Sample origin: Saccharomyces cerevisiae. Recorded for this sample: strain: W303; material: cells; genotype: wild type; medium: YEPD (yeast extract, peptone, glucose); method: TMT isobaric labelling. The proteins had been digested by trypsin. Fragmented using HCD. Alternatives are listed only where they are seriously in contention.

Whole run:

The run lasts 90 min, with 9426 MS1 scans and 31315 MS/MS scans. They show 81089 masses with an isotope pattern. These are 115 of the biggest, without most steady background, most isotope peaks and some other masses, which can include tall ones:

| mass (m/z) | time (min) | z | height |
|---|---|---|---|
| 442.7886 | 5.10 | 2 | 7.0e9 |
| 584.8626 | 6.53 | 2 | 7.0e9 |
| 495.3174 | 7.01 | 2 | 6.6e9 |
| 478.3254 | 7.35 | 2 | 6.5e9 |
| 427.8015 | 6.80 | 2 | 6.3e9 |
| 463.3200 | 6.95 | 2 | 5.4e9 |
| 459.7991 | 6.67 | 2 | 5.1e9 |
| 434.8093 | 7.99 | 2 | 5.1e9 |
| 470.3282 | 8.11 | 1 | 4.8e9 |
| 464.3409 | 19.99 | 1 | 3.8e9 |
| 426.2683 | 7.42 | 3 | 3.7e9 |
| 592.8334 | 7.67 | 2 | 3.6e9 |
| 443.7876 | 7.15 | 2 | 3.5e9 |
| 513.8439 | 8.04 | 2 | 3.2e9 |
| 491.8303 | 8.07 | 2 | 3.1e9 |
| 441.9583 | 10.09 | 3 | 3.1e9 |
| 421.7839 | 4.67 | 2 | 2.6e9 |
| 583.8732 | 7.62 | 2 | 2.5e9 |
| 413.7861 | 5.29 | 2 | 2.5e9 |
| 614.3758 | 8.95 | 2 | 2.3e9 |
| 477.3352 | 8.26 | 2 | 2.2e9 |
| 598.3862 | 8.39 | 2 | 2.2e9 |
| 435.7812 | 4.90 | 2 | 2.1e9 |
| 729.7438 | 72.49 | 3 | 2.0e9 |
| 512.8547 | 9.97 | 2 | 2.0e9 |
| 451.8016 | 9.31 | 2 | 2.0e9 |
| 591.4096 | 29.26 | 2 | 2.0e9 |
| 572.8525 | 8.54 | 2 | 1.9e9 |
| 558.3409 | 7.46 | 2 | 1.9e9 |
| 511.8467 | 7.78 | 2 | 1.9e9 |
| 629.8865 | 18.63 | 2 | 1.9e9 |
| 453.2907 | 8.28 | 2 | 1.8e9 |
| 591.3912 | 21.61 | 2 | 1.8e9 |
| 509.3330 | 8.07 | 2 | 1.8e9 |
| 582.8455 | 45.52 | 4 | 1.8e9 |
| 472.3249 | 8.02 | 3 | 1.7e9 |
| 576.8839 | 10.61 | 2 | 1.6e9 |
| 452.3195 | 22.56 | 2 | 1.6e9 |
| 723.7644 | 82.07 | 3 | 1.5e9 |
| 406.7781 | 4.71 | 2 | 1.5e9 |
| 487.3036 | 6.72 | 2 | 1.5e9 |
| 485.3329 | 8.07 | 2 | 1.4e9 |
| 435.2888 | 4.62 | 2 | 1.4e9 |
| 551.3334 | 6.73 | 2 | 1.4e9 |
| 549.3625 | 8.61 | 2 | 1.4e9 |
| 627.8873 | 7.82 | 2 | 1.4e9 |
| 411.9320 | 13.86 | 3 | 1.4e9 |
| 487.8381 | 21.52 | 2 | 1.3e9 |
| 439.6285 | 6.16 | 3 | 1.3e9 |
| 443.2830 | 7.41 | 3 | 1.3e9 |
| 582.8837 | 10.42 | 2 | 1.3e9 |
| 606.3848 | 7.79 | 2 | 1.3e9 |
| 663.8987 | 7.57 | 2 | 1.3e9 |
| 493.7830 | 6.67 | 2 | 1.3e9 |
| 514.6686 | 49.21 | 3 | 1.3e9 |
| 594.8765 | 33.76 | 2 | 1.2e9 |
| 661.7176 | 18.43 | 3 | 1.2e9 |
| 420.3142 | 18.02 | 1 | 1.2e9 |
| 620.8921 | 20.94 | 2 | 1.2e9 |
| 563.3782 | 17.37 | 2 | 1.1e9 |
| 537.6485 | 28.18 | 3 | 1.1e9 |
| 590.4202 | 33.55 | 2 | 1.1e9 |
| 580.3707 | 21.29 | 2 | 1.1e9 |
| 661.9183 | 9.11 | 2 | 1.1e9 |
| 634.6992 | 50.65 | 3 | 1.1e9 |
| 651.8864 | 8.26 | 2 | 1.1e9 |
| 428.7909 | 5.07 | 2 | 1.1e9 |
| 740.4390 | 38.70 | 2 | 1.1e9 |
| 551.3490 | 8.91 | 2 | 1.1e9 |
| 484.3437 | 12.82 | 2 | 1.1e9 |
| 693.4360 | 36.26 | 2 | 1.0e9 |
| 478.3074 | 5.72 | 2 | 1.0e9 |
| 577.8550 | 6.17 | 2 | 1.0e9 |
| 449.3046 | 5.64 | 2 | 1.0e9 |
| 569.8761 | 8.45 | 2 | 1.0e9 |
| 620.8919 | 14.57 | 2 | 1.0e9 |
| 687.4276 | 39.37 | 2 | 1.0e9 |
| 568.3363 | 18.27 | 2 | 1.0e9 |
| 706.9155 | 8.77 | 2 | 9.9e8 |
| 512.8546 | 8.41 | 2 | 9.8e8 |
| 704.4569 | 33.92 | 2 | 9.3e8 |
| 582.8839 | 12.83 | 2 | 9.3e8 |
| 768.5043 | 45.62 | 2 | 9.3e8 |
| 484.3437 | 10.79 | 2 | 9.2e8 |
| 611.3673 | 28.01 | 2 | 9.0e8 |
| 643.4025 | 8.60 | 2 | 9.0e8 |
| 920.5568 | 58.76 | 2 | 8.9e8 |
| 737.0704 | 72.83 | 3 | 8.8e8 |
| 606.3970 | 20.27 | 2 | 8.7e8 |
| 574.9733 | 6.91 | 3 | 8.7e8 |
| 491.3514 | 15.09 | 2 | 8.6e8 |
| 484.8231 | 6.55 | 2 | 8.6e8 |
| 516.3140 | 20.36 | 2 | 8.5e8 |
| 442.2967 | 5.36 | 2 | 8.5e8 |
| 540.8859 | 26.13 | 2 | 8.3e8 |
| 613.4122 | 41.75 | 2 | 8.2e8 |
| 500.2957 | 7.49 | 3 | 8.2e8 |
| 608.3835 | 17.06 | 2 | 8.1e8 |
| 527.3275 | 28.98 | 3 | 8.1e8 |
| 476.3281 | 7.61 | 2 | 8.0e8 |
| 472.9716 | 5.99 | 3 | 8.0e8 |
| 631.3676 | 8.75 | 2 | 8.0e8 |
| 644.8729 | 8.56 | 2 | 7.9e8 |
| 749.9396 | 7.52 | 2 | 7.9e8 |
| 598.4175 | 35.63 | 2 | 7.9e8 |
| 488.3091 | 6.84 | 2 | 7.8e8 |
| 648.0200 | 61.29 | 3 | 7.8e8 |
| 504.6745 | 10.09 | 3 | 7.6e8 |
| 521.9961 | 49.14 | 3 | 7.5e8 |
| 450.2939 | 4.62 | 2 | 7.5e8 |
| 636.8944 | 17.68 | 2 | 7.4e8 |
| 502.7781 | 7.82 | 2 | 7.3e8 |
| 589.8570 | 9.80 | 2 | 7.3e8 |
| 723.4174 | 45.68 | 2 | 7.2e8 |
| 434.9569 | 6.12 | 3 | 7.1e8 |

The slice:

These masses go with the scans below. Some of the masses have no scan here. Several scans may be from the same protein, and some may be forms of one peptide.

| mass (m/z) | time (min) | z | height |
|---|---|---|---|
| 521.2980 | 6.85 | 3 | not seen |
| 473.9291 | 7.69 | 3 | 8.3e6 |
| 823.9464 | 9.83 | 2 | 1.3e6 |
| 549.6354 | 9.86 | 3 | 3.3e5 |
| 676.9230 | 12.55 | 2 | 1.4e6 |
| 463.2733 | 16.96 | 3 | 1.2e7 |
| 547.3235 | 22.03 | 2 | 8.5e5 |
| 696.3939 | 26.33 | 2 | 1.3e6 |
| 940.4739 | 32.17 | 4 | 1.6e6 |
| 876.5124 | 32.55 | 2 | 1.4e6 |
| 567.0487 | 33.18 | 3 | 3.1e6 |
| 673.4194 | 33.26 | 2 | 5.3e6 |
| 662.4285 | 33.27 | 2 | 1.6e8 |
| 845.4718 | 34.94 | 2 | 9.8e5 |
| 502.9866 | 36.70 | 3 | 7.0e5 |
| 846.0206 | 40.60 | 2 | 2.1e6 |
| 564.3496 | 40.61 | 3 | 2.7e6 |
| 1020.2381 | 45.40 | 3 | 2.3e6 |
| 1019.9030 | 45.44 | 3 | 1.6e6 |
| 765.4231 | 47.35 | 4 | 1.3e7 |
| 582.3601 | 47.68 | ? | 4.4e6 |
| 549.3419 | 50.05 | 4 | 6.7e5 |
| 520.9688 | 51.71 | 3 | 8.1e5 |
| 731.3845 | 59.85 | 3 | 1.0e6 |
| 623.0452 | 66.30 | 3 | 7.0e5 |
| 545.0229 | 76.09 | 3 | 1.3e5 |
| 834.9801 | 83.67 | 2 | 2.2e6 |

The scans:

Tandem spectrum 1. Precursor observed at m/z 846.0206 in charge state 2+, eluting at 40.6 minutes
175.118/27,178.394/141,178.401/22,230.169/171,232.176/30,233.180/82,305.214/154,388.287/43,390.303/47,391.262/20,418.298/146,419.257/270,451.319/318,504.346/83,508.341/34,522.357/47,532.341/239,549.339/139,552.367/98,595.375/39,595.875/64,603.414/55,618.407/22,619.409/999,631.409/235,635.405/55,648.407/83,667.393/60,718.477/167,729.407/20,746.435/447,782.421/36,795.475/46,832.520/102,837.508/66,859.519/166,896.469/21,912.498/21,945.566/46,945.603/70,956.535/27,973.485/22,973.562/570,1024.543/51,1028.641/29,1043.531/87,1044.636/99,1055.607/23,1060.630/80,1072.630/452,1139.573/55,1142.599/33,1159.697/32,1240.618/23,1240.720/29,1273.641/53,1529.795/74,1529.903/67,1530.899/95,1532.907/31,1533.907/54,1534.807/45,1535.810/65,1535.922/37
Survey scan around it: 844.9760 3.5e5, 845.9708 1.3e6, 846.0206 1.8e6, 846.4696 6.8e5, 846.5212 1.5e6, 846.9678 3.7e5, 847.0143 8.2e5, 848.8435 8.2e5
Best match: (+304.21)-NLVDLNVPAK(+304.21) (confident)
Protein: Pyruvate decarboxylase isozyme 1 (PDC1, P06169) (or a close relative)
Marked peaks: whole tag = 305.214 | a1 = 391.262 | b1 = 419.257 | y1 = 451.319 | a2 = 504.346 | y2 = 522.357 | b2 = 532.341 | a3 = 603.414 | y3 = 619.409 | b3 = 631.409 | y4 = 718.477 | b4-NH3 = 729.407 | b4 = 746.435 | y5 = 832.520 | p-NH3²⁺ = 837.508 | b5 = 859.519 | a6 = 945.566 | y6 = 945.603 | b6-NH3 = 956.535 | b6 = 973.562 | a7 = 1044.636 | b7-NH3 = 1055.607 | y7 = 1060.630 | b7 = 1072.630 | y8 = 1159.697 | b9 = 1240.720

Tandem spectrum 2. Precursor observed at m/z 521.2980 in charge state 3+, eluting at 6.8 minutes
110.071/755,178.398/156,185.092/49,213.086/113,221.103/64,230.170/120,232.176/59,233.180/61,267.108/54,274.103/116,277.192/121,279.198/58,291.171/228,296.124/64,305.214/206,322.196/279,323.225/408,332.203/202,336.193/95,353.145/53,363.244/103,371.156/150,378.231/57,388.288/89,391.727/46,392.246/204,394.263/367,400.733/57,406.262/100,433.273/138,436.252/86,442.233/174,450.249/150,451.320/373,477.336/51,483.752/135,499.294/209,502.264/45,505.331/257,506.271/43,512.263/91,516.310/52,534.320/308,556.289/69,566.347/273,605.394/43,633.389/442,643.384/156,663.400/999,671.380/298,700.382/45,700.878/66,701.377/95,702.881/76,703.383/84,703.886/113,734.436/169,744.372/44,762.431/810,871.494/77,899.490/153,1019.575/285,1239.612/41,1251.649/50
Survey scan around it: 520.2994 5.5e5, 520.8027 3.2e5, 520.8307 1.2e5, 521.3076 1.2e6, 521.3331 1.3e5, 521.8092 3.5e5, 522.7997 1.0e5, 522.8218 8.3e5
Best match: (+304.21)-SIQEHPDK(+304.21) (confident)
Protein: DnaJ-like protein 1 (DJP1, P40564)
Marked peaks: Imm-H = 110.071 | int PD-CO = 185.092 | int PD = 213.086 | int EH = 267.108 | whole tag = 305.214 | y3²⁺ = 332.203 | y4-H2O²⁺ = 391.727 | b1 = 392.246 | y4²⁺ = 400.733 | b5²⁺ = 450.249 | y1 = 451.320 | a2 = 477.336 | b2 = 505.331 | b7²⁺ = 556.289 | y2 = 566.347 | a3 = 605.394 | b3 = 633.389 | y3 = 663.400 | a4 = 734.436 | b4 = 762.431 | a5 = 871.494 | b5 = 899.490

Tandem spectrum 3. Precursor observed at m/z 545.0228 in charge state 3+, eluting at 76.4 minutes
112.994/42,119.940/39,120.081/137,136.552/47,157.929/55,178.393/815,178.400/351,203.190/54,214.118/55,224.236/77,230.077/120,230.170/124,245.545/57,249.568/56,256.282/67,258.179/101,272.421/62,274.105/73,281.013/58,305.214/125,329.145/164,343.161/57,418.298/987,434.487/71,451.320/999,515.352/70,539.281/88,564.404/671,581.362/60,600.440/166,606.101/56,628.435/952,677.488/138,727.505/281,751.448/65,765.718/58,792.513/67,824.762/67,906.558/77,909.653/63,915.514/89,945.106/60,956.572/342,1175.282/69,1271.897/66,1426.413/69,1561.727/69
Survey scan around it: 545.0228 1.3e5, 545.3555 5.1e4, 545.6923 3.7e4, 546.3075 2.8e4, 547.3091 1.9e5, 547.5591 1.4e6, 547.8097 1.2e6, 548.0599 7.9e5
Best match: (+304.21)-LPIVNDLLK(+304.21) (confident)
Protein: Protein CFT1 (CFT1, Q06632)
Marked peaks: int VN = 214.118 | int ND = 230.077 | whole tag = 305.214 | int VND = 329.145 | int NDL = 343.161 | b1 = 418.298 | y1 = 451.320 | b2 = 515.352 | int PIVND = 539.281 | y2 = 564.404 | a3 = 600.440 | b3 = 628.435 | y3 = 677.488 | b4 = 727.505 | y4 = 792.513 | y5 = 906.558 | b6 = 956.572

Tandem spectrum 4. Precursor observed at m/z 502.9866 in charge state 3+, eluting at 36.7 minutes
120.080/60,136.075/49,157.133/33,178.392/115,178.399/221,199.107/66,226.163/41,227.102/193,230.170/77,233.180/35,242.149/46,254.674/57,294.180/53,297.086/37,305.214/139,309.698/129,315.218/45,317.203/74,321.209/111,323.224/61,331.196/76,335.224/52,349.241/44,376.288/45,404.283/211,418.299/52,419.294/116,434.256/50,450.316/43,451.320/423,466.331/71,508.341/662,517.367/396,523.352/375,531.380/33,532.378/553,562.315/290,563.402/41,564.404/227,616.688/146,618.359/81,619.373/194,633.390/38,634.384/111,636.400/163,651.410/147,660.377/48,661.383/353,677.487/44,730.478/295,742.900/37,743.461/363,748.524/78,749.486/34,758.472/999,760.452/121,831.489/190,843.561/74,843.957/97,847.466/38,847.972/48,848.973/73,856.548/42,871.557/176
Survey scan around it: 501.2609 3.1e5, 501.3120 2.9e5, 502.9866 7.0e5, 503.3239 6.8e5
Best match: unidentified

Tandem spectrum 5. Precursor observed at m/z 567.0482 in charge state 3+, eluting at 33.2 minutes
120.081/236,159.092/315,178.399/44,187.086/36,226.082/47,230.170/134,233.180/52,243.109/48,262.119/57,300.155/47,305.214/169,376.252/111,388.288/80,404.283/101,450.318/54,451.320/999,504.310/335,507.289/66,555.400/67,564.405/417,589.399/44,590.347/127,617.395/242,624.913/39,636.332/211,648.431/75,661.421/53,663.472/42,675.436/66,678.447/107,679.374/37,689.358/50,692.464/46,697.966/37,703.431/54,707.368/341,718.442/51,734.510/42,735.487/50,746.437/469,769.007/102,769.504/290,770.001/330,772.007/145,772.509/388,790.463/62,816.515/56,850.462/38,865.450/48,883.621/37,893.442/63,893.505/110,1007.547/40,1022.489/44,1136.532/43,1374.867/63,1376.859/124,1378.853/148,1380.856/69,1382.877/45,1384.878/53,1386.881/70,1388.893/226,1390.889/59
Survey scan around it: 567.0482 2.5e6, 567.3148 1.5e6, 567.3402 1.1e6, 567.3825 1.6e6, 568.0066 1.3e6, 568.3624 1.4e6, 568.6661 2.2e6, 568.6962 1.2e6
Best match: (+304.21)-VADLIK(+304.21)K(+304.21) (probable)
Protein: tRNA(Thr) (cytosine(32)-N(3))-methyltransferase (ABP140, Q08641) (or a close relative)
Marked peaks: whole tag = 305.214 | b1 = 404.283 | y1 = 451.320 | y4²⁺ = 555.400 | b3 = 590.347 | b6²⁺ = 624.913 | y6²⁺ = 648.431 | a4 = 675.436 | b4 = 703.431 | b5 = 816.515 | y2 = 883.621

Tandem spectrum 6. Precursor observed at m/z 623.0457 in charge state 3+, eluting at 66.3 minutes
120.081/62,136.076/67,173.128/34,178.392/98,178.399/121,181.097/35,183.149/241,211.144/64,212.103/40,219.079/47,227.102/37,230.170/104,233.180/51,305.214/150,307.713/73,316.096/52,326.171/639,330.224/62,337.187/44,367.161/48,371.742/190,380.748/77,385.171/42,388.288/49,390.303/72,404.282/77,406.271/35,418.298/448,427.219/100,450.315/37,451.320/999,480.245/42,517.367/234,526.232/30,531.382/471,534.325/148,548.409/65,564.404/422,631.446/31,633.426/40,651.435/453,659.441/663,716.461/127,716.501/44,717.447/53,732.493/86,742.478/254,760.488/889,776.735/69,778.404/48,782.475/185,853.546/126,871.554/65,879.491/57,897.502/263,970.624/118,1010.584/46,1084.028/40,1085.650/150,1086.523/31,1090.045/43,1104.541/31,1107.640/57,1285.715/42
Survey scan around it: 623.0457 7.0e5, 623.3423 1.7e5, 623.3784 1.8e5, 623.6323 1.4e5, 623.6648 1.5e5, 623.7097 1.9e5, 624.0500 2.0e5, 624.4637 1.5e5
Best match: (+304.21)-LLQTPIDMSLK(+304.21) (confident)
Protein: Pyruvate decarboxylase isozyme 1 (PDC1, P06169)
Marked peaks: int PI-CO = 183.149 | int PI = 211.144 | int MS = 219.079 | whole tag = 305.214 | int PID = 326.171 | a1 = 390.303 | b1 = 418.298 | int TPID = 427.219 | y1 = 451.320 | b2 = 531.382 | y2 = 564.404 | a3 = 631.446 | y3-H2O = 633.426 | y3 = 651.435 | b3 = 659.441 | a4 = 732.493 | b4-H2O = 742.478 | b4 = 760.488 | y4 = 782.475 | y5-H2O = 879.491 | y5 = 897.502 | b6 = 970.624 | y6 = 1010.584 | b7 = 1085.650 | y7 = 1107.640 | b9-H2O = 1285.715

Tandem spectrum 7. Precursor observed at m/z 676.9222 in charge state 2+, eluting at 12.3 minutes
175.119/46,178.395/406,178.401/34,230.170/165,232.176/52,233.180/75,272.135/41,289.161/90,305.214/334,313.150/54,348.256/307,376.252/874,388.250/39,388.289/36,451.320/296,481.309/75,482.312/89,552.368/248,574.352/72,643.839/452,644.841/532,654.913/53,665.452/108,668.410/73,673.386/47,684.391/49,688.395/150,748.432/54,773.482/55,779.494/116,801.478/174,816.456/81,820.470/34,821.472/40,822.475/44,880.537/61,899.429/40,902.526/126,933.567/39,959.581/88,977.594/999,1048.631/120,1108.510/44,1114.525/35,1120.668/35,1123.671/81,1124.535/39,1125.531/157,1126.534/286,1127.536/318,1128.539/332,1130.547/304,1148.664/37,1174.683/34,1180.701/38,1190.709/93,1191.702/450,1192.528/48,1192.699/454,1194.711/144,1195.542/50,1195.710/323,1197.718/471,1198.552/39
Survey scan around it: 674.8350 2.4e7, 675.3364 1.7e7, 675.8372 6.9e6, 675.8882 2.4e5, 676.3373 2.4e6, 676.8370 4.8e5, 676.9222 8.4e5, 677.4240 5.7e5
Best match: (+304.21)-APTNLTK(+304.21) (confident)
Protein: Ribosome biogenesis protein NOP53 (NOP53, Q12080)
Marked peaks: whole tag = 305.214 | int PTN = 313.150 | a1 = 348.256 | b1 = 376.252 | y1 = 451.320 | y2 = 552.368 | b3 = 574.352 | y3 = 665.452 | p-NH3²⁺ = 668.410 | b4 = 688.395 | a5 = 773.482 | y4 = 779.494 | b5 = 801.478 | y5 = 880.537 | b6 = 902.526 | y6-H2O = 959.581 | y6 = 977.594

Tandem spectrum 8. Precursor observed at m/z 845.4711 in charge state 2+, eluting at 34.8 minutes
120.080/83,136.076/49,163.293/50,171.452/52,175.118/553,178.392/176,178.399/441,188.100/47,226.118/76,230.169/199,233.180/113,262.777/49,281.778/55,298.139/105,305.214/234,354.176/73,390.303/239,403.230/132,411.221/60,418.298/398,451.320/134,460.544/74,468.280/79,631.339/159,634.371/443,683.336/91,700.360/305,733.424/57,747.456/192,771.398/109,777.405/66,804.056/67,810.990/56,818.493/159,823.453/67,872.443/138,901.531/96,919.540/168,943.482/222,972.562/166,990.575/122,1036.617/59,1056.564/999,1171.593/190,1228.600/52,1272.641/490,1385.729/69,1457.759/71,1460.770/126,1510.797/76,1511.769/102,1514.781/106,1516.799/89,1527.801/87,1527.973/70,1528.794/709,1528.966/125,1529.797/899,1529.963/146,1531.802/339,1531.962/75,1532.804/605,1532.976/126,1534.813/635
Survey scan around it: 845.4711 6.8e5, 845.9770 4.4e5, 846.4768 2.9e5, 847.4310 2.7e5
Best match: (+304.21)-ITDIATAPAEIDR (confident)
Protein: Pyruvate decarboxylase isozyme 1 (PDC1, P06169)
Marked peaks: y1 = 175.118 | int PAE = 298.139 | whole tag = 305.214 | a1 = 390.303 | y3 = 403.230 | int PAEI = 411.221 | b1 = 418.298 | b3 = 634.371 | y6-NH3 = 683.336 | y6 = 700.360 | b4 = 747.456 | y7 = 771.398 | b5 = 818.493 | y8 = 872.443 | b6-H2O = 901.531 | b6 = 919.540 | y9 = 943.482 | b7-H2O = 972.562 | b7 = 990.575 | y10 = 1056.564 | y11 = 1171.593 | y12 = 1272.641

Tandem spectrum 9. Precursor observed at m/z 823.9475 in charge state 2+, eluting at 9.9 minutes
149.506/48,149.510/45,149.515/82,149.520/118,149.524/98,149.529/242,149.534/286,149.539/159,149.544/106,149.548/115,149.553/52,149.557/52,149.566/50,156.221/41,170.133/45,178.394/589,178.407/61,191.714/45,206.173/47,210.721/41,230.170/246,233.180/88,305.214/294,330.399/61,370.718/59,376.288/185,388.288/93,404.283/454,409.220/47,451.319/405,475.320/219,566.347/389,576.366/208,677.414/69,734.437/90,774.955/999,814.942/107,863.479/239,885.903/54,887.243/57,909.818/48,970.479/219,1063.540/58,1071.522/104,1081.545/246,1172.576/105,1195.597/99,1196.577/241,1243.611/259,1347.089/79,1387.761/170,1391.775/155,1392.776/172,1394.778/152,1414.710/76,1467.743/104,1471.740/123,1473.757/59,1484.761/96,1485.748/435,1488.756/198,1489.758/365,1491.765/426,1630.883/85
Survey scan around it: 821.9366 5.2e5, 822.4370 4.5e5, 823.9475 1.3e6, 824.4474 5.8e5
Best match: (+304.21)-VATTGEW(+31.99)DK(+304.21) (probable)
Protein: Pyruvate decarboxylase isozyme 1 (PDC1, P06169)
Marked peaks: whole tag = 305.214 | a1 = 376.288 | b1 = 404.283 | y1 = 451.319 | b2 = 475.320 | y2 = 566.347 | b3 = 576.366 | b4 = 677.414 | b5 = 734.437 | p-H2O²⁺ = 814.942 | b6 = 863.479 | y5 = 970.479 | b7-H2O = 1063.540 | y6 = 1071.522 | b7 = 1081.545 | y7 = 1172.576 | b8 = 1196.577 | y8 = 1243.611

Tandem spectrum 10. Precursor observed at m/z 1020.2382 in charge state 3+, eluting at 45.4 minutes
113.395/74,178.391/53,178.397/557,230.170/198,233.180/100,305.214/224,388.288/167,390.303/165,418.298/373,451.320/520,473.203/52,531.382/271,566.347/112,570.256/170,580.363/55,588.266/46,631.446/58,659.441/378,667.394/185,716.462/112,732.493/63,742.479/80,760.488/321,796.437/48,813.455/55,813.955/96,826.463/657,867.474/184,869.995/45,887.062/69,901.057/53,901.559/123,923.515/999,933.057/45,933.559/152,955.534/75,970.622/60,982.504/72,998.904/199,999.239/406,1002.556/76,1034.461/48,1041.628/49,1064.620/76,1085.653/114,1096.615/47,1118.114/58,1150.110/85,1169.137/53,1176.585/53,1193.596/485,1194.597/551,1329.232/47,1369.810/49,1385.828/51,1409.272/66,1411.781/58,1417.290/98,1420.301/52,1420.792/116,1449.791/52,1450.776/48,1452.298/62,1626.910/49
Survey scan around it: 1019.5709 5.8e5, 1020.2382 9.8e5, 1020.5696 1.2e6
Best match: (+304.21)-LLQTPIDM(+15.99)SLK(+304.21)PNDAESEK(+304.21) via the M+1 peak (confident)
Protein: Pyruvate decarboxylase isozyme 1 (PDC1, P06169)
Marked peaks: whole tag = 305.214 | a1 = 390.303 | b1 = 418.298 | y1 = 451.320 | int PIDM(+15.99) = 473.203 | b2 = 531.382 | y2 = 580.363 | a3 = 631.446 | b3 = 659.441 | y3 = 667.394 | a4 = 732.493 | b4-H2O = 742.479 | b4 = 760.488 | y4 = 796.437 | y9²⁺ = 813.455 | y9²⁺ isotope = 813.955 | y5 = 867.474 | y10²⁺ = 869.995 | b11²⁺ = 933.057 | b11²⁺ isotope = 933.559 | b6 = 970.622 | y6 = 982.504 | b7 = 1085.653 | y8 = 1193.596 | y8 isotope = 1194.597

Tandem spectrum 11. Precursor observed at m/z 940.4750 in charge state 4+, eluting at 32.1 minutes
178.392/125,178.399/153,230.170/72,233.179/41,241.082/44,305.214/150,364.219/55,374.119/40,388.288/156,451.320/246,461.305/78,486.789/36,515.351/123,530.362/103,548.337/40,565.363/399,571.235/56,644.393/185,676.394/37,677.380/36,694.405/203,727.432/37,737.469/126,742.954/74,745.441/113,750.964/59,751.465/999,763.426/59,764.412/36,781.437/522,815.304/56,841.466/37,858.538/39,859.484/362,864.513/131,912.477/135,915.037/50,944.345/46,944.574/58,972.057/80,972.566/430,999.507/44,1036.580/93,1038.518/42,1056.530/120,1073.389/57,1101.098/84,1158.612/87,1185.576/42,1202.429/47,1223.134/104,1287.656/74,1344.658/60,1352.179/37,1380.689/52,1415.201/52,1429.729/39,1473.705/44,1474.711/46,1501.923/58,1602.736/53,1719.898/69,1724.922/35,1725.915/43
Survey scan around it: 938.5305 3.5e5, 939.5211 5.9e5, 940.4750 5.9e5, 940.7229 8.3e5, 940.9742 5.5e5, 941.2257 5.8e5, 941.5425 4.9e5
Best match: (+304.21)-PLETNLPK(+304.21)PETNEEDEEEGSMSENK(+304.21) (confident)
Protein: tRNA(Thr) (cytosine(32)-N(3))-methyltransferase (ABP140, Q08641)
Marked peaks: whole tag = 305.214 | int EED = 374.119 | y1 = 451.320 | b2 = 515.351 | int PK(+304.21) = 530.362 | y2-NH3 = 548.337 | y2 = 565.363 | int PETNE = 571.235 | b3 = 644.393 | y3-H2O = 676.394 | y3-NH3 = 677.380 | y3 = 694.405 | b4-H2O = 727.432 | b8-NH3²⁺ = 742.954 | b4 = 745.441 | b8²⁺ = 751.465 | y4-H2O = 763.426 | y4-NH3 = 764.412 | y4 = 781.437 | b5-H2O = 841.466 | b5 = 859.484 | b10²⁺ = 864.513 | y5 = 912.477 | b11²⁺ = 915.037 | a6 = 944.574 | b12²⁺ = 972.057 | b6 = 972.566 | y6 = 999.507 | b13²⁺ = 1036.580 | y7-H2O = 1038.518 | y7 = 1056.530 | b14²⁺ = 1101.098 | b15²⁺ = 1158.612 | y8 = 1185.576 | b16²⁺ = 1223.134 | b17²⁺ = 1287.656 | b18²⁺ = 1352.179 | b19²⁺ = 1380.689 | b20-H2O²⁺ = 1415.201 | b8 = 1501.923

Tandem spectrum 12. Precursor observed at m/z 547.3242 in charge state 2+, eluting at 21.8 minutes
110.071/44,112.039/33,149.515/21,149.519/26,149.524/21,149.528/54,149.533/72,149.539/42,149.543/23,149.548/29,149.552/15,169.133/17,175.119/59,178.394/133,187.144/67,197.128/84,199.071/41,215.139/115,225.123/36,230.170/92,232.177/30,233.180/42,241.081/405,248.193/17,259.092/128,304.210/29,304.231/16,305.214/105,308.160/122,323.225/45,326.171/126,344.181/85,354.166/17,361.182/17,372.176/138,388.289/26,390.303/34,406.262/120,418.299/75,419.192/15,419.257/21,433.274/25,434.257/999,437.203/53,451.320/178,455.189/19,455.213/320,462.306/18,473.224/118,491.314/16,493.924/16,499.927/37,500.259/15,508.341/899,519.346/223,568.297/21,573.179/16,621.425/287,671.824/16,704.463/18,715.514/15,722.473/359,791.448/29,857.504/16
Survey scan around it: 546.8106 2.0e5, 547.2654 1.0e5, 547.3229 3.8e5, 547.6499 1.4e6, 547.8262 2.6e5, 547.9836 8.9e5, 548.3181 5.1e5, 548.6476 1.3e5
Best match: (+42.01)-SEITLGK(+304.21) (confident)
Protein: Pyruvate decarboxylase isozyme 1 (PDC1, P06169) (or a close relative)
Marked peaks: int IT-CO = 187.144 | int IT-H2O = 197.128 | int IT = 215.139 | b2-H2O = 241.081 | b2 = 259.092 | whole tag = 305.214 | a3 = 344.181 | b3-H2O = 354.166 | b3 = 372.176 | y1 = 451.320 | b4-H2O = 455.213 | b4 = 473.224 | y2-NH3 = 491.314 | y2 = 508.341 | b5-H2O = 568.297 | y3 = 621.425 | y4-H2O = 704.463 | y4 = 722.473

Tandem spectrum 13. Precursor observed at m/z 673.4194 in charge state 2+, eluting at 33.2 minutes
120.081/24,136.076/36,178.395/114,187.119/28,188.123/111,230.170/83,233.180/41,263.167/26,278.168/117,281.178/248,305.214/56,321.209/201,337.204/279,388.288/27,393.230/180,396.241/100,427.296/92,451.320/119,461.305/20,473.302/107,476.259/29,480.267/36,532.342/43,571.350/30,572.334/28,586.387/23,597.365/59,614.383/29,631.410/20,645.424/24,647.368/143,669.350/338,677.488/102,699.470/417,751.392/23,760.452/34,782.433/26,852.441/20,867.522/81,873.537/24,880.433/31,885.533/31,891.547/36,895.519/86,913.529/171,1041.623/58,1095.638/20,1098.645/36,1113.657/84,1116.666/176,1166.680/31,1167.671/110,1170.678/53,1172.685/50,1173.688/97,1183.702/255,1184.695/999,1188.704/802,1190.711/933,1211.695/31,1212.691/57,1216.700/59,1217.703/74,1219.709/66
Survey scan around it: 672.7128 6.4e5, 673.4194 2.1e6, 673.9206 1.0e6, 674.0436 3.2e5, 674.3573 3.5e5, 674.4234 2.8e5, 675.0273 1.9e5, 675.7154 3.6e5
Best match: (+304.21)-GVADLIK(+304.21) + a sodium ion in place of a proton (+21.982 Da) (site open) (possible)
Protein: tRNA(Thr) (cytosine(32)-N(3))-methyltransferase (ABP140, Q08641), if the peptide is right
Marked peaks: whole tag = 305.214 | y1 = 451.320 | b2 = 461.305 | b3 = 532.342 | b4 = 669.350 | y3 = 677.488 | b5 = 782.433 | y5-H2O = 867.522 | y5 = 885.533 | b6 = 895.519

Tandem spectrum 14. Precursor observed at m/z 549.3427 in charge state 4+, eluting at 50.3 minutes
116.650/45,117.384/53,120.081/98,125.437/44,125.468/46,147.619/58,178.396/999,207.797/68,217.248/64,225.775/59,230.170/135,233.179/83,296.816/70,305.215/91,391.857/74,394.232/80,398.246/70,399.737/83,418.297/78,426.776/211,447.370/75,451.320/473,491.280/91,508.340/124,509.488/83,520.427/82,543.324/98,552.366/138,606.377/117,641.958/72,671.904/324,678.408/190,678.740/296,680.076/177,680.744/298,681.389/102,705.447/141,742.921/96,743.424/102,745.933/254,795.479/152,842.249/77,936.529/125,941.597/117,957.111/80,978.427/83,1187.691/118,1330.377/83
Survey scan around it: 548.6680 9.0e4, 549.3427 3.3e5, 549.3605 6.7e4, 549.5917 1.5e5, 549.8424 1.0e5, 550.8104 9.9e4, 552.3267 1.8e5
Best match: unknown

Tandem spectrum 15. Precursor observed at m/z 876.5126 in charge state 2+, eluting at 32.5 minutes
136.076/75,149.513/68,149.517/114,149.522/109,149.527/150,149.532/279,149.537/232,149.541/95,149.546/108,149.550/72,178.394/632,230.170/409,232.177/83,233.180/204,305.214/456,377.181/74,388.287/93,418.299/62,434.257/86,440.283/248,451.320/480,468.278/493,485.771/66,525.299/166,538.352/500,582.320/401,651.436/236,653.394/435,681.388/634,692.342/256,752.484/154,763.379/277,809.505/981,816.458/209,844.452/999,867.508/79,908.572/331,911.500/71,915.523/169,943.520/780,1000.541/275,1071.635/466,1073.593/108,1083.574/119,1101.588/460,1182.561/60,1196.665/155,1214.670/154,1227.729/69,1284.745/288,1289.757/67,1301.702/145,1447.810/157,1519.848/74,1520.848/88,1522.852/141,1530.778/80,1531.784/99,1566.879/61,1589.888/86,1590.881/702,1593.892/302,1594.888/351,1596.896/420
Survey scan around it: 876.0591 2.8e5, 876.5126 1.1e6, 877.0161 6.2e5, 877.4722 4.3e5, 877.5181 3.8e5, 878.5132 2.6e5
Best match: (+304.21)-YGGVYVGTLSK(+304.21) (confident)
Protein: Pyruvate decarboxylase isozyme 1 (PDC1, P06169) (or a close relative)
Marked peaks: Imm-Y = 136.076 | whole tag = 305.214 | int GGVY = 377.181 | a1 = 440.283 | y1 = 451.320 | b1 = 468.278 | b2 = 525.299 | y2 = 538.352 | b3 = 582.320 | y3 = 651.436 | a4 = 653.394 | b4 = 681.388 | y4 = 752.484 | y5 = 809.505 | a5 = 816.458 | b5 = 844.452 | p-H2O²⁺ = 867.508 | y6 = 908.572 | a6 = 915.523 | b6 = 943.520 | b7 = 1000.541 | y7 = 1071.635 | a8 = 1073.593 | b8-H2O = 1083.574 | b8 = 1101.588 | b9-H2O = 1196.665 | b9 = 1214.670 | y9 = 1227.729 | y10 = 1284.745 | b10 = 1301.702

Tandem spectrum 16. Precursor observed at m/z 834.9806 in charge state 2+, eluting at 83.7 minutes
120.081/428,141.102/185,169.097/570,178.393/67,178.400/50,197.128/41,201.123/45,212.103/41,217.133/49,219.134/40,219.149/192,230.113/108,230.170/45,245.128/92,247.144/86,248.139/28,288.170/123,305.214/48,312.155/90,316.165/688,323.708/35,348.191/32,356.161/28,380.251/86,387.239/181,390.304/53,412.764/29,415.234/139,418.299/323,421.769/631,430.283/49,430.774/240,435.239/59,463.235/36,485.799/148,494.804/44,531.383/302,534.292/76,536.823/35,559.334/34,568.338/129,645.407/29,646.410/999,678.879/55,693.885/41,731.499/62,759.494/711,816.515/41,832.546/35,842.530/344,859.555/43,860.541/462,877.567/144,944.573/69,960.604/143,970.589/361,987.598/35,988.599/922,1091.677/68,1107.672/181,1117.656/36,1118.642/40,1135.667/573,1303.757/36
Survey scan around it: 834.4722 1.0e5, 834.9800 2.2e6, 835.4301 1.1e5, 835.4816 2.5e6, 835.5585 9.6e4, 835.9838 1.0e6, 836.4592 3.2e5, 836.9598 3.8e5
Best match: (+304.21)-LIDLTQFPAFVT (confident)
Protein: Pyruvate decarboxylase isozyme 1 (PDC1, P06169) (or a close relative)
Marked peaks: Imm-F = 120.081 | int PA-CO = 141.102 | int PA = 169.097 | y2-H2O = 201.123 | int TQ-H2O = 212.103 | int FP-CO = 217.133 | y2 = 219.134 | int FV-CO = 219.149 | int TQ = 230.113 | int FP = 245.128 | int FV = 247.144 | whole tag = 305.214 | int FPA = 316.165 | y3-H2O = 348.191 | a1 = 390.304 | int PAFV = 415.234 | b1 = 418.299 | int FPAF = 463.235 | b2 = 531.383 | y5 = 534.292 | b3 = 646.410 | a4 = 731.499 | b4 = 759.494 | a5 = 832.546 | b5-H2O = 842.530 | b5 = 860.541 | a6 = 960.604 | b6-H2O = 970.589 | b6 = 988.599 | a7 = 1107.672 | b7-H2O = 1117.656 | b7-NH3 = 1118.642 | b7 = 1135.667 | b9 = 1303.757

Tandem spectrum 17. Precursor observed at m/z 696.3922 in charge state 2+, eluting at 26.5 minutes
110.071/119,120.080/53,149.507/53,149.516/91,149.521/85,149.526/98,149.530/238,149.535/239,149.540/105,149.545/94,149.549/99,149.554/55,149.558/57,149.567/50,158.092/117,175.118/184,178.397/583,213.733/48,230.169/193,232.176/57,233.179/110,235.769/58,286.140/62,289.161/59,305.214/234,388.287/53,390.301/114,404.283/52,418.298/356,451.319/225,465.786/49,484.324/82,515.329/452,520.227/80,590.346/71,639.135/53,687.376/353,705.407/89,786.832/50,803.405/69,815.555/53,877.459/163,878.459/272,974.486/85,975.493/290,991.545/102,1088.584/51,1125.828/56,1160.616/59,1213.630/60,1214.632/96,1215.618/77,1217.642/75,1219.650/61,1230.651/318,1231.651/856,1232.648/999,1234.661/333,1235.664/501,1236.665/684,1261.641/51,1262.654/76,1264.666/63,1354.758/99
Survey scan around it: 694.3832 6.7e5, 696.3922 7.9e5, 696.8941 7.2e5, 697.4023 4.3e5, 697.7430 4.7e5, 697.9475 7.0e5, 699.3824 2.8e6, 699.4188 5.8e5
Best match: (+304.21)-ITADGDLLGGR (possible)
Protein: Chromatin structure-remodeling complex subunit RSC7 (NPL6, P32832), if the peptide is right
Marked peaks: y1-NH3 = 158.092 | y1 = 175.118 | y3 = 289.161 | whole tag = 305.214 | a1 = 390.301 | b1 = 418.298 | y5 = 515.329 | y7 = 687.376 | b4 = 705.407 | b6 = 877.459 | y10 = 974.486

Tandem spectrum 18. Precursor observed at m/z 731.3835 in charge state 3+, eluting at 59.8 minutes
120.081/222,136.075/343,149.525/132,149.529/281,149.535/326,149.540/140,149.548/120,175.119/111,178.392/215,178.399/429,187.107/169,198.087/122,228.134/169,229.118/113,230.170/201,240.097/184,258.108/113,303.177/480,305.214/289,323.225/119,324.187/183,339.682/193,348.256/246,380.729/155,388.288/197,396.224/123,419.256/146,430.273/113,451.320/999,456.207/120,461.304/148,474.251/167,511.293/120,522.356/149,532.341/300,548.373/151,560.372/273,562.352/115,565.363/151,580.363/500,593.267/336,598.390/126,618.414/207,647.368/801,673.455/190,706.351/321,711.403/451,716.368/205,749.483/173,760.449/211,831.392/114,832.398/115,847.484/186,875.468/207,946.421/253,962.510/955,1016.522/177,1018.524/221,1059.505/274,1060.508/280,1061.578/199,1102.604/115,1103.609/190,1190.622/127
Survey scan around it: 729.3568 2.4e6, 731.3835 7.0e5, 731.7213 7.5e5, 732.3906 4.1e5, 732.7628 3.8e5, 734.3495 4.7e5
Best match: (+304.21)-NIDLSDVEQYMEK(+304.21) (confident)
Protein: Ribosome biogenesis protein NOP53 (NOP53, Q12080)
Marked peaks: Imm-Y = 136.075 | whole tag = 305.214 | b1 = 419.256 | y1 = 451.320 | b2 = 532.341 | y2-H2O = 562.352 | y2 = 580.363 | b3 = 647.368 | y3 = 711.403 | b4 = 760.449 | b5 = 847.484 | b6 = 962.510 | b7 = 1061.578 | b8 = 1190.622

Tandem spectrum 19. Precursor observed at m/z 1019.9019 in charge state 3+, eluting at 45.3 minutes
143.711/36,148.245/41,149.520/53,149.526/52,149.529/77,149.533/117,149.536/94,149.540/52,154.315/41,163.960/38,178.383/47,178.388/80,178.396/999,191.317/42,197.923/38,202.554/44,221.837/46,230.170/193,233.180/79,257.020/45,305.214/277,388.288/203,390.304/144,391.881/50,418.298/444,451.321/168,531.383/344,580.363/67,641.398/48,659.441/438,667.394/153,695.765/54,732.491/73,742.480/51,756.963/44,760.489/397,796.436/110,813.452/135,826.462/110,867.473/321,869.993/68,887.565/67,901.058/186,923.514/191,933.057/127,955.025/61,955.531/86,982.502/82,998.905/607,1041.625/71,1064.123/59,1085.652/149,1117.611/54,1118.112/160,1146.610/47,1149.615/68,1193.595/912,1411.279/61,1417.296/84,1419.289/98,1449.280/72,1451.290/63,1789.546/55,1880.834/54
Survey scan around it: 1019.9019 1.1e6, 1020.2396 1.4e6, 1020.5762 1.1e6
Against scan 6, the neutral mass is about 1190.57 Da heavier. Recurring here: scan 6's b1, b2, b3, b4, b7 and y1.
Best match: (+304.21)-LLQTPIDM(+15.99)SLK(+304.21)PNDAESEK(+304.21) (confident)
Protein: Pyruvate decarboxylase isozyme 1 (PDC1, P06169)
Marked peaks: whole tag = 305.214 | a1 = 390.304 | b1 = 418.298 | y1 = 451.321 | b2 = 531.383 | y2 = 580.363 | b3 = 659.441 | y3 = 667.394 | a4 = 732.491 | b4-H2O = 742.480 | b4 = 760.489 | y4 = 796.436 | y9²⁺ = 813.452 | y5 = 867.473 | y10²⁺ = 869.993 | b11²⁺ = 933.057 | y6 = 982.502 | b7 = 1085.652 | y15-CH4SO²⁺ = 1117.611 | y15²⁺ = 1149.615 | y8 = 1193.595

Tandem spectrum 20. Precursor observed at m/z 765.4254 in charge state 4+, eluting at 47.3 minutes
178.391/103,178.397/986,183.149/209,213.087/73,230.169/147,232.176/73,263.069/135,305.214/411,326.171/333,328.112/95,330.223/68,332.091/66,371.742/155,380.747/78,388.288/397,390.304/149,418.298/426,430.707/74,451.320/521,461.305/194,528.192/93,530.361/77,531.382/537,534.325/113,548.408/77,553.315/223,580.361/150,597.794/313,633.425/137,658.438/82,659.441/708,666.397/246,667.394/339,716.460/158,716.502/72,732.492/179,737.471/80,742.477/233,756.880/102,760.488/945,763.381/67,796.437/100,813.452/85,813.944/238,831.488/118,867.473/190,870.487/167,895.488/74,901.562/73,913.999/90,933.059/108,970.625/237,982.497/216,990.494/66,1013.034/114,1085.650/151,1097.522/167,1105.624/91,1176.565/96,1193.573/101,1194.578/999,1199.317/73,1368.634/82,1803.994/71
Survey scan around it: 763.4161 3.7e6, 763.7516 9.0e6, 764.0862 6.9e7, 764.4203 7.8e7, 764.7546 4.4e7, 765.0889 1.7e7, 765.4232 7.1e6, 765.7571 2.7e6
Relative to scan 19, this peptide measures about 0.99 Da heavier. Shared peaks include that scan's b7, b11²⁺, y1, y2, y3, y4, y5 and y6. Shifted by that mass, divided by the ion's charge: that scan's y8 to 1194.578, y9²⁺ to 813.944, y10²⁺ to 870.487.
Best match: (+304.21)-LLQTPIDM(+15.99)SLK(+304.21)PN(+0.98)DAESEK(+304.21) (confident)
Protein: Pyruvate decarboxylase isozyme 1 (PDC1, P06169)
Marked peaks: int PN(+0.98) = 213.087 | int DM(+15.99) = 263.069 | whole tag = 305.214 | int PID = 326.171 | int PN(+0.98)D = 328.112 | a1 = 390.304 | b1 = 418.298 | y1 = 451.320 | int PN(+0.98)DAE = 528.192 | int K(+304.21)P = 530.361 | b2 = 531.382 | y2 = 580.361 | y8²⁺ = 597.794 | int SLK(+304.21) = 633.425 | b3 = 659.441 | y3 = 667.394 | a4 = 732.492 | b4-H2O = 742.477 | b4 = 760.488 | y4 = 796.437 | y9²⁺ = 813.944 | y5 = 867.473 | y10²⁺ = 870.487 | y11²⁺ = 913.999 | b11²⁺ = 933.059 | b6 = 970.625 | y6 = 982.497 | b7 = 1085.650 | y7 = 1097.522 | y8-H2O = 1176.565 | y8 = 1194.578

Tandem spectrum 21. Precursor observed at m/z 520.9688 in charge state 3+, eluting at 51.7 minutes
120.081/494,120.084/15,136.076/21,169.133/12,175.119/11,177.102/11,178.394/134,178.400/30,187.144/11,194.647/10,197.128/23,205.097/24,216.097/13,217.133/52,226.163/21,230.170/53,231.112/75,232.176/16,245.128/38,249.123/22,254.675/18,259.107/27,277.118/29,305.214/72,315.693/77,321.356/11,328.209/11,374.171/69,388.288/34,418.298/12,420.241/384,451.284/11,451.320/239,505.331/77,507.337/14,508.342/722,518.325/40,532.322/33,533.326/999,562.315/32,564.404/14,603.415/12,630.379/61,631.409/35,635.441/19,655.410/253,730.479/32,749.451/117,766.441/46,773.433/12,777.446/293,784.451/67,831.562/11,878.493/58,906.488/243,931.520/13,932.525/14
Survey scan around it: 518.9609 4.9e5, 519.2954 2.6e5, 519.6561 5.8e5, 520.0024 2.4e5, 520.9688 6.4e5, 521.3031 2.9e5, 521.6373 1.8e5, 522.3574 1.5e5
Best match: (+304.21)-DLPFEFGK(+304.21) (confident)
Protein: tRNA(Thr) (cytosine(32)-N(3))-methyltransferase (ABP140, Q08641)
Marked peaks: Imm-F = 120.081 | int FG-CO = 177.102 | int FG = 205.097 | int PF-CO = 217.133 | y1²⁺ = 226.163 | int PF = 245.128 | int FE-CO = 249.123 | y2²⁺ = 254.675 | int FE-H2O = 259.107 | int FE = 277.118 | whole tag = 305.214 | y3²⁺ = 328.209 | int PFE = 374.171 | b1 = 420.241 | y1 = 451.320 | a2 = 505.331 | y2 = 508.342 | b2 = 533.326 | b3 = 630.379 | y3 = 655.410 | a4 = 749.451 | y4-H2O = 766.441 | b4 = 777.446 | y4 = 784.451 | a5 = 878.493 | b5 = 906.488 | y5 = 931.520 | y5 isotope = 932.525

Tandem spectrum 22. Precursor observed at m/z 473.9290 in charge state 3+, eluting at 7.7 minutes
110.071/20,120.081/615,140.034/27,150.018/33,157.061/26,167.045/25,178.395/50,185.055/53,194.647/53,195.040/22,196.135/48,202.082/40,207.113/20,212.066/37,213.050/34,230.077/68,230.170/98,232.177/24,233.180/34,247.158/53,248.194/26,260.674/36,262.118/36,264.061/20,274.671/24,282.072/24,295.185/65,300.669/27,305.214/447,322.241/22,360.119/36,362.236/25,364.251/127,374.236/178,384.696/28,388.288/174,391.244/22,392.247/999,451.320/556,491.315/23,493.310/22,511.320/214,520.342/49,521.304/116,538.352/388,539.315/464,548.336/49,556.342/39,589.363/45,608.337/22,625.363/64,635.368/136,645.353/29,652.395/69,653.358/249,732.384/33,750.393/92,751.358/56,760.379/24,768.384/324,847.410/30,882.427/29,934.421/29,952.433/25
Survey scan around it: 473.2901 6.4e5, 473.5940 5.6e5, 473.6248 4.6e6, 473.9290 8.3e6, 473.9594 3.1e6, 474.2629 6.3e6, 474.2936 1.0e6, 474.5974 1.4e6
Best match: (+304.21)-SFNDNSK(+304.21) (confident)
Protein: Pyruvate decarboxylase isozyme 1 (PDC1, P06169)
Marked peaks: Imm-F = 120.081 | int NS = 202.082 | int ND = 230.077 | y2-H2O²⁺ = 260.674 | int FN = 262.118 | whole tag = 305.214 | a1 = 364.251 | b1 = 392.247 | y1 = 451.320 | a2 = 511.320 | y2-H2O = 520.342 | b2-H2O = 521.304 | y2 = 538.352 | b2 = 539.315 | a3 = 625.363 | y3-NH3 = 635.368 | y3 = 652.395 | b3 = 653.358 | y4-NH3 = 750.393 | b4-NH3 = 751.358 | b4 = 768.384 | b5 = 882.427 | b6-NH3 = 952.433

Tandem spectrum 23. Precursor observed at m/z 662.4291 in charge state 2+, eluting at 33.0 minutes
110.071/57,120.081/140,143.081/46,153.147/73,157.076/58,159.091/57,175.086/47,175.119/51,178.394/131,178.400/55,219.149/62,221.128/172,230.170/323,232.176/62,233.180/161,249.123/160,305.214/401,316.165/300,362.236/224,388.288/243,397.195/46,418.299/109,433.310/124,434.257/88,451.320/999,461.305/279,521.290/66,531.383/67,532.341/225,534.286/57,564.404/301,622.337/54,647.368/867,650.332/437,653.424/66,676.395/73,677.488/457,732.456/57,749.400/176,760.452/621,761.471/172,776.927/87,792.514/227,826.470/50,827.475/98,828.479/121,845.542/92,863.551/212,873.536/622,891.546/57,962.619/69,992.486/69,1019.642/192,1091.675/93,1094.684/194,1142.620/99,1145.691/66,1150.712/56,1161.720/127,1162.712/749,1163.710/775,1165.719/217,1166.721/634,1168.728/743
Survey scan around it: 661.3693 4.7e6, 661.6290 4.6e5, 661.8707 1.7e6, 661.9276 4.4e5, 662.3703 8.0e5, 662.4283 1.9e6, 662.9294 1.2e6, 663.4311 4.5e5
Best match: (+304.21)-GVADLIK(+304.21) (confident)
Protein: tRNA(Thr) (cytosine(32)-N(3))-methyltransferase (ABP140, Q08641)
Marked peaks: whole tag = 305.214 | b1 = 362.236 | a2 = 433.310 | y1 = 451.320 | b2 = 461.305 | b3 = 532.341 | y2 = 564.404 | b4 = 647.368 | p-H2O²⁺ = 653.424 | y3 = 677.488 | a5 = 732.456 | b5 = 760.452 | y4 = 792.514 | y5-H2O = 845.542 | y5 = 863.551 | b6 = 873.536 | y6 = 962.619

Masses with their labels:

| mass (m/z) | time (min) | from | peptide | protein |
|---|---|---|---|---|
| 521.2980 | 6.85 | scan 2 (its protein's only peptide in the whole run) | (+304.21)-SIQEHPDK(+304.21) | DJP1 (rests on one peptide) |
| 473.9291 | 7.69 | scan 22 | (+304.21)-SFNDNSK(+304.21) | PDC1 |
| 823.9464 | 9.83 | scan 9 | (+304.21)-VATTGEW(+31.99)DK(+304.21) | PDC1 |
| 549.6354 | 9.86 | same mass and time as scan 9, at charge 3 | (+304.21)-VATTGEW(+31.99)DK(+304.21) | PDC1 |
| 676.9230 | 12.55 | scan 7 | (+304.21)-APTNLTK(+304.21) | NOP53 |
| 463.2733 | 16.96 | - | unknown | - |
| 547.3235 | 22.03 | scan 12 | (+42.01)-SEITLGK(+304.21) | PDC1 (or a close relative) |
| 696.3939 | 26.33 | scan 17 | (+304.21)-ITADGDLLGGR (uncertain) | NPL6, if the peptide is right |
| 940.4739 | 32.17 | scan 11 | (+304.21)-PLETNLPK(+304.21)PETNEEDEEEGSMSENK(+304.21) | ABP140 |
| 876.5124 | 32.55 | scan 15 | (+304.21)-YGGVYVGTLSK(+304.21) | PDC1 (or a close relative) |
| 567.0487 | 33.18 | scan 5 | (+304.21)-VADLIK(+304.21)K(+304.21) | ABP140 (or a close relative) |
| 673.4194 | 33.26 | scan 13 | (+304.21)-GVADLIK(+304.21) with a sodium ion in place of a proton (+21.982 Da) (unlocalised) (only a guess) | ABP140, if the peptide is right |
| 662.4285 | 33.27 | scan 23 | (+304.21)-GVADLIK(+304.21) | ABP140 |
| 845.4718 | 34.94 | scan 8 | (+304.21)-ITDIATAPAEIDR | PDC1 |
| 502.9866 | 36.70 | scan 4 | unknown | - |
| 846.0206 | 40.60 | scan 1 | (+304.21)-NLVDLNVPAK(+304.21) | PDC1 (or a close relative) |
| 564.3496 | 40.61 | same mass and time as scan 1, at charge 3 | (+304.21)-NLVDLNVPAK(+304.21) | PDC1 (or a close relative) |
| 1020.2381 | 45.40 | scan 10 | (+304.21)-LLQTPIDM(+15.99)SLK(+304.21)PNDAESEK(+304.21) via the M+1 peak | PDC1 |
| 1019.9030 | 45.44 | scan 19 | (+304.21)-LLQTPIDM(+15.99)SLK(+304.21)PNDAESEK(+304.21) | PDC1 |
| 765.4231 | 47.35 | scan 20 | (+304.21)-LLQTPIDM(+15.99)SLK(+304.21)PN(+0.98)DAESEK(+304.21) | PDC1 |
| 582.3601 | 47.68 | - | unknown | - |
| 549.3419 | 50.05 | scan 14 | unknown | - |
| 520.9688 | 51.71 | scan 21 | (+304.21)-DLPFEFGK(+304.21) | ABP140 |
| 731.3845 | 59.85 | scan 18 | (+304.21)-NIDLSDVEQYMEK(+304.21) | NOP53 |
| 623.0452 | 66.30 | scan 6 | (+304.21)-LLQTPIDMSLK(+304.21) | PDC1 |
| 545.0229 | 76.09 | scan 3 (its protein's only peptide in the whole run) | (+304.21)-LPIVNDLLK(+304.21) | CFT1 (rests on one peptide) |
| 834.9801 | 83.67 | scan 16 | (+304.21)-LIDLTQFPAFVT | PDC1 (or a close relative) |

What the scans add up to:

- Scans 1, 6, 8, 9, 10, 12, 15, 16, 19, 20 and 22: 9 peptides of Pyruvate decarboxylase isozyme 1 (PDC1, P06169). These scans cover residues 2-8, 139-151, 170-198, 234-245, 259-269, 512-520 and 526-532 of its 563 residues. 4 of the peptides could also come from a close relative.
- Scans 5, 11, 21 and 23: 4 peptides of tRNA(Thr) (cytosine(32)-N(3))-methyltransferase (ABP140, Q08641). These scans cover residues 2-9, 74-98 and 336-343 of its 628 residues. 1 of the peptides could also come from a close relative. Scan 13 may belong here too.
- Scans 7 and 18: 2 peptides of Ribosome biogenesis protein NOP53 (NOP53, Q12080). These scans cover residues 2-8 and 27-39 of its 455 residues.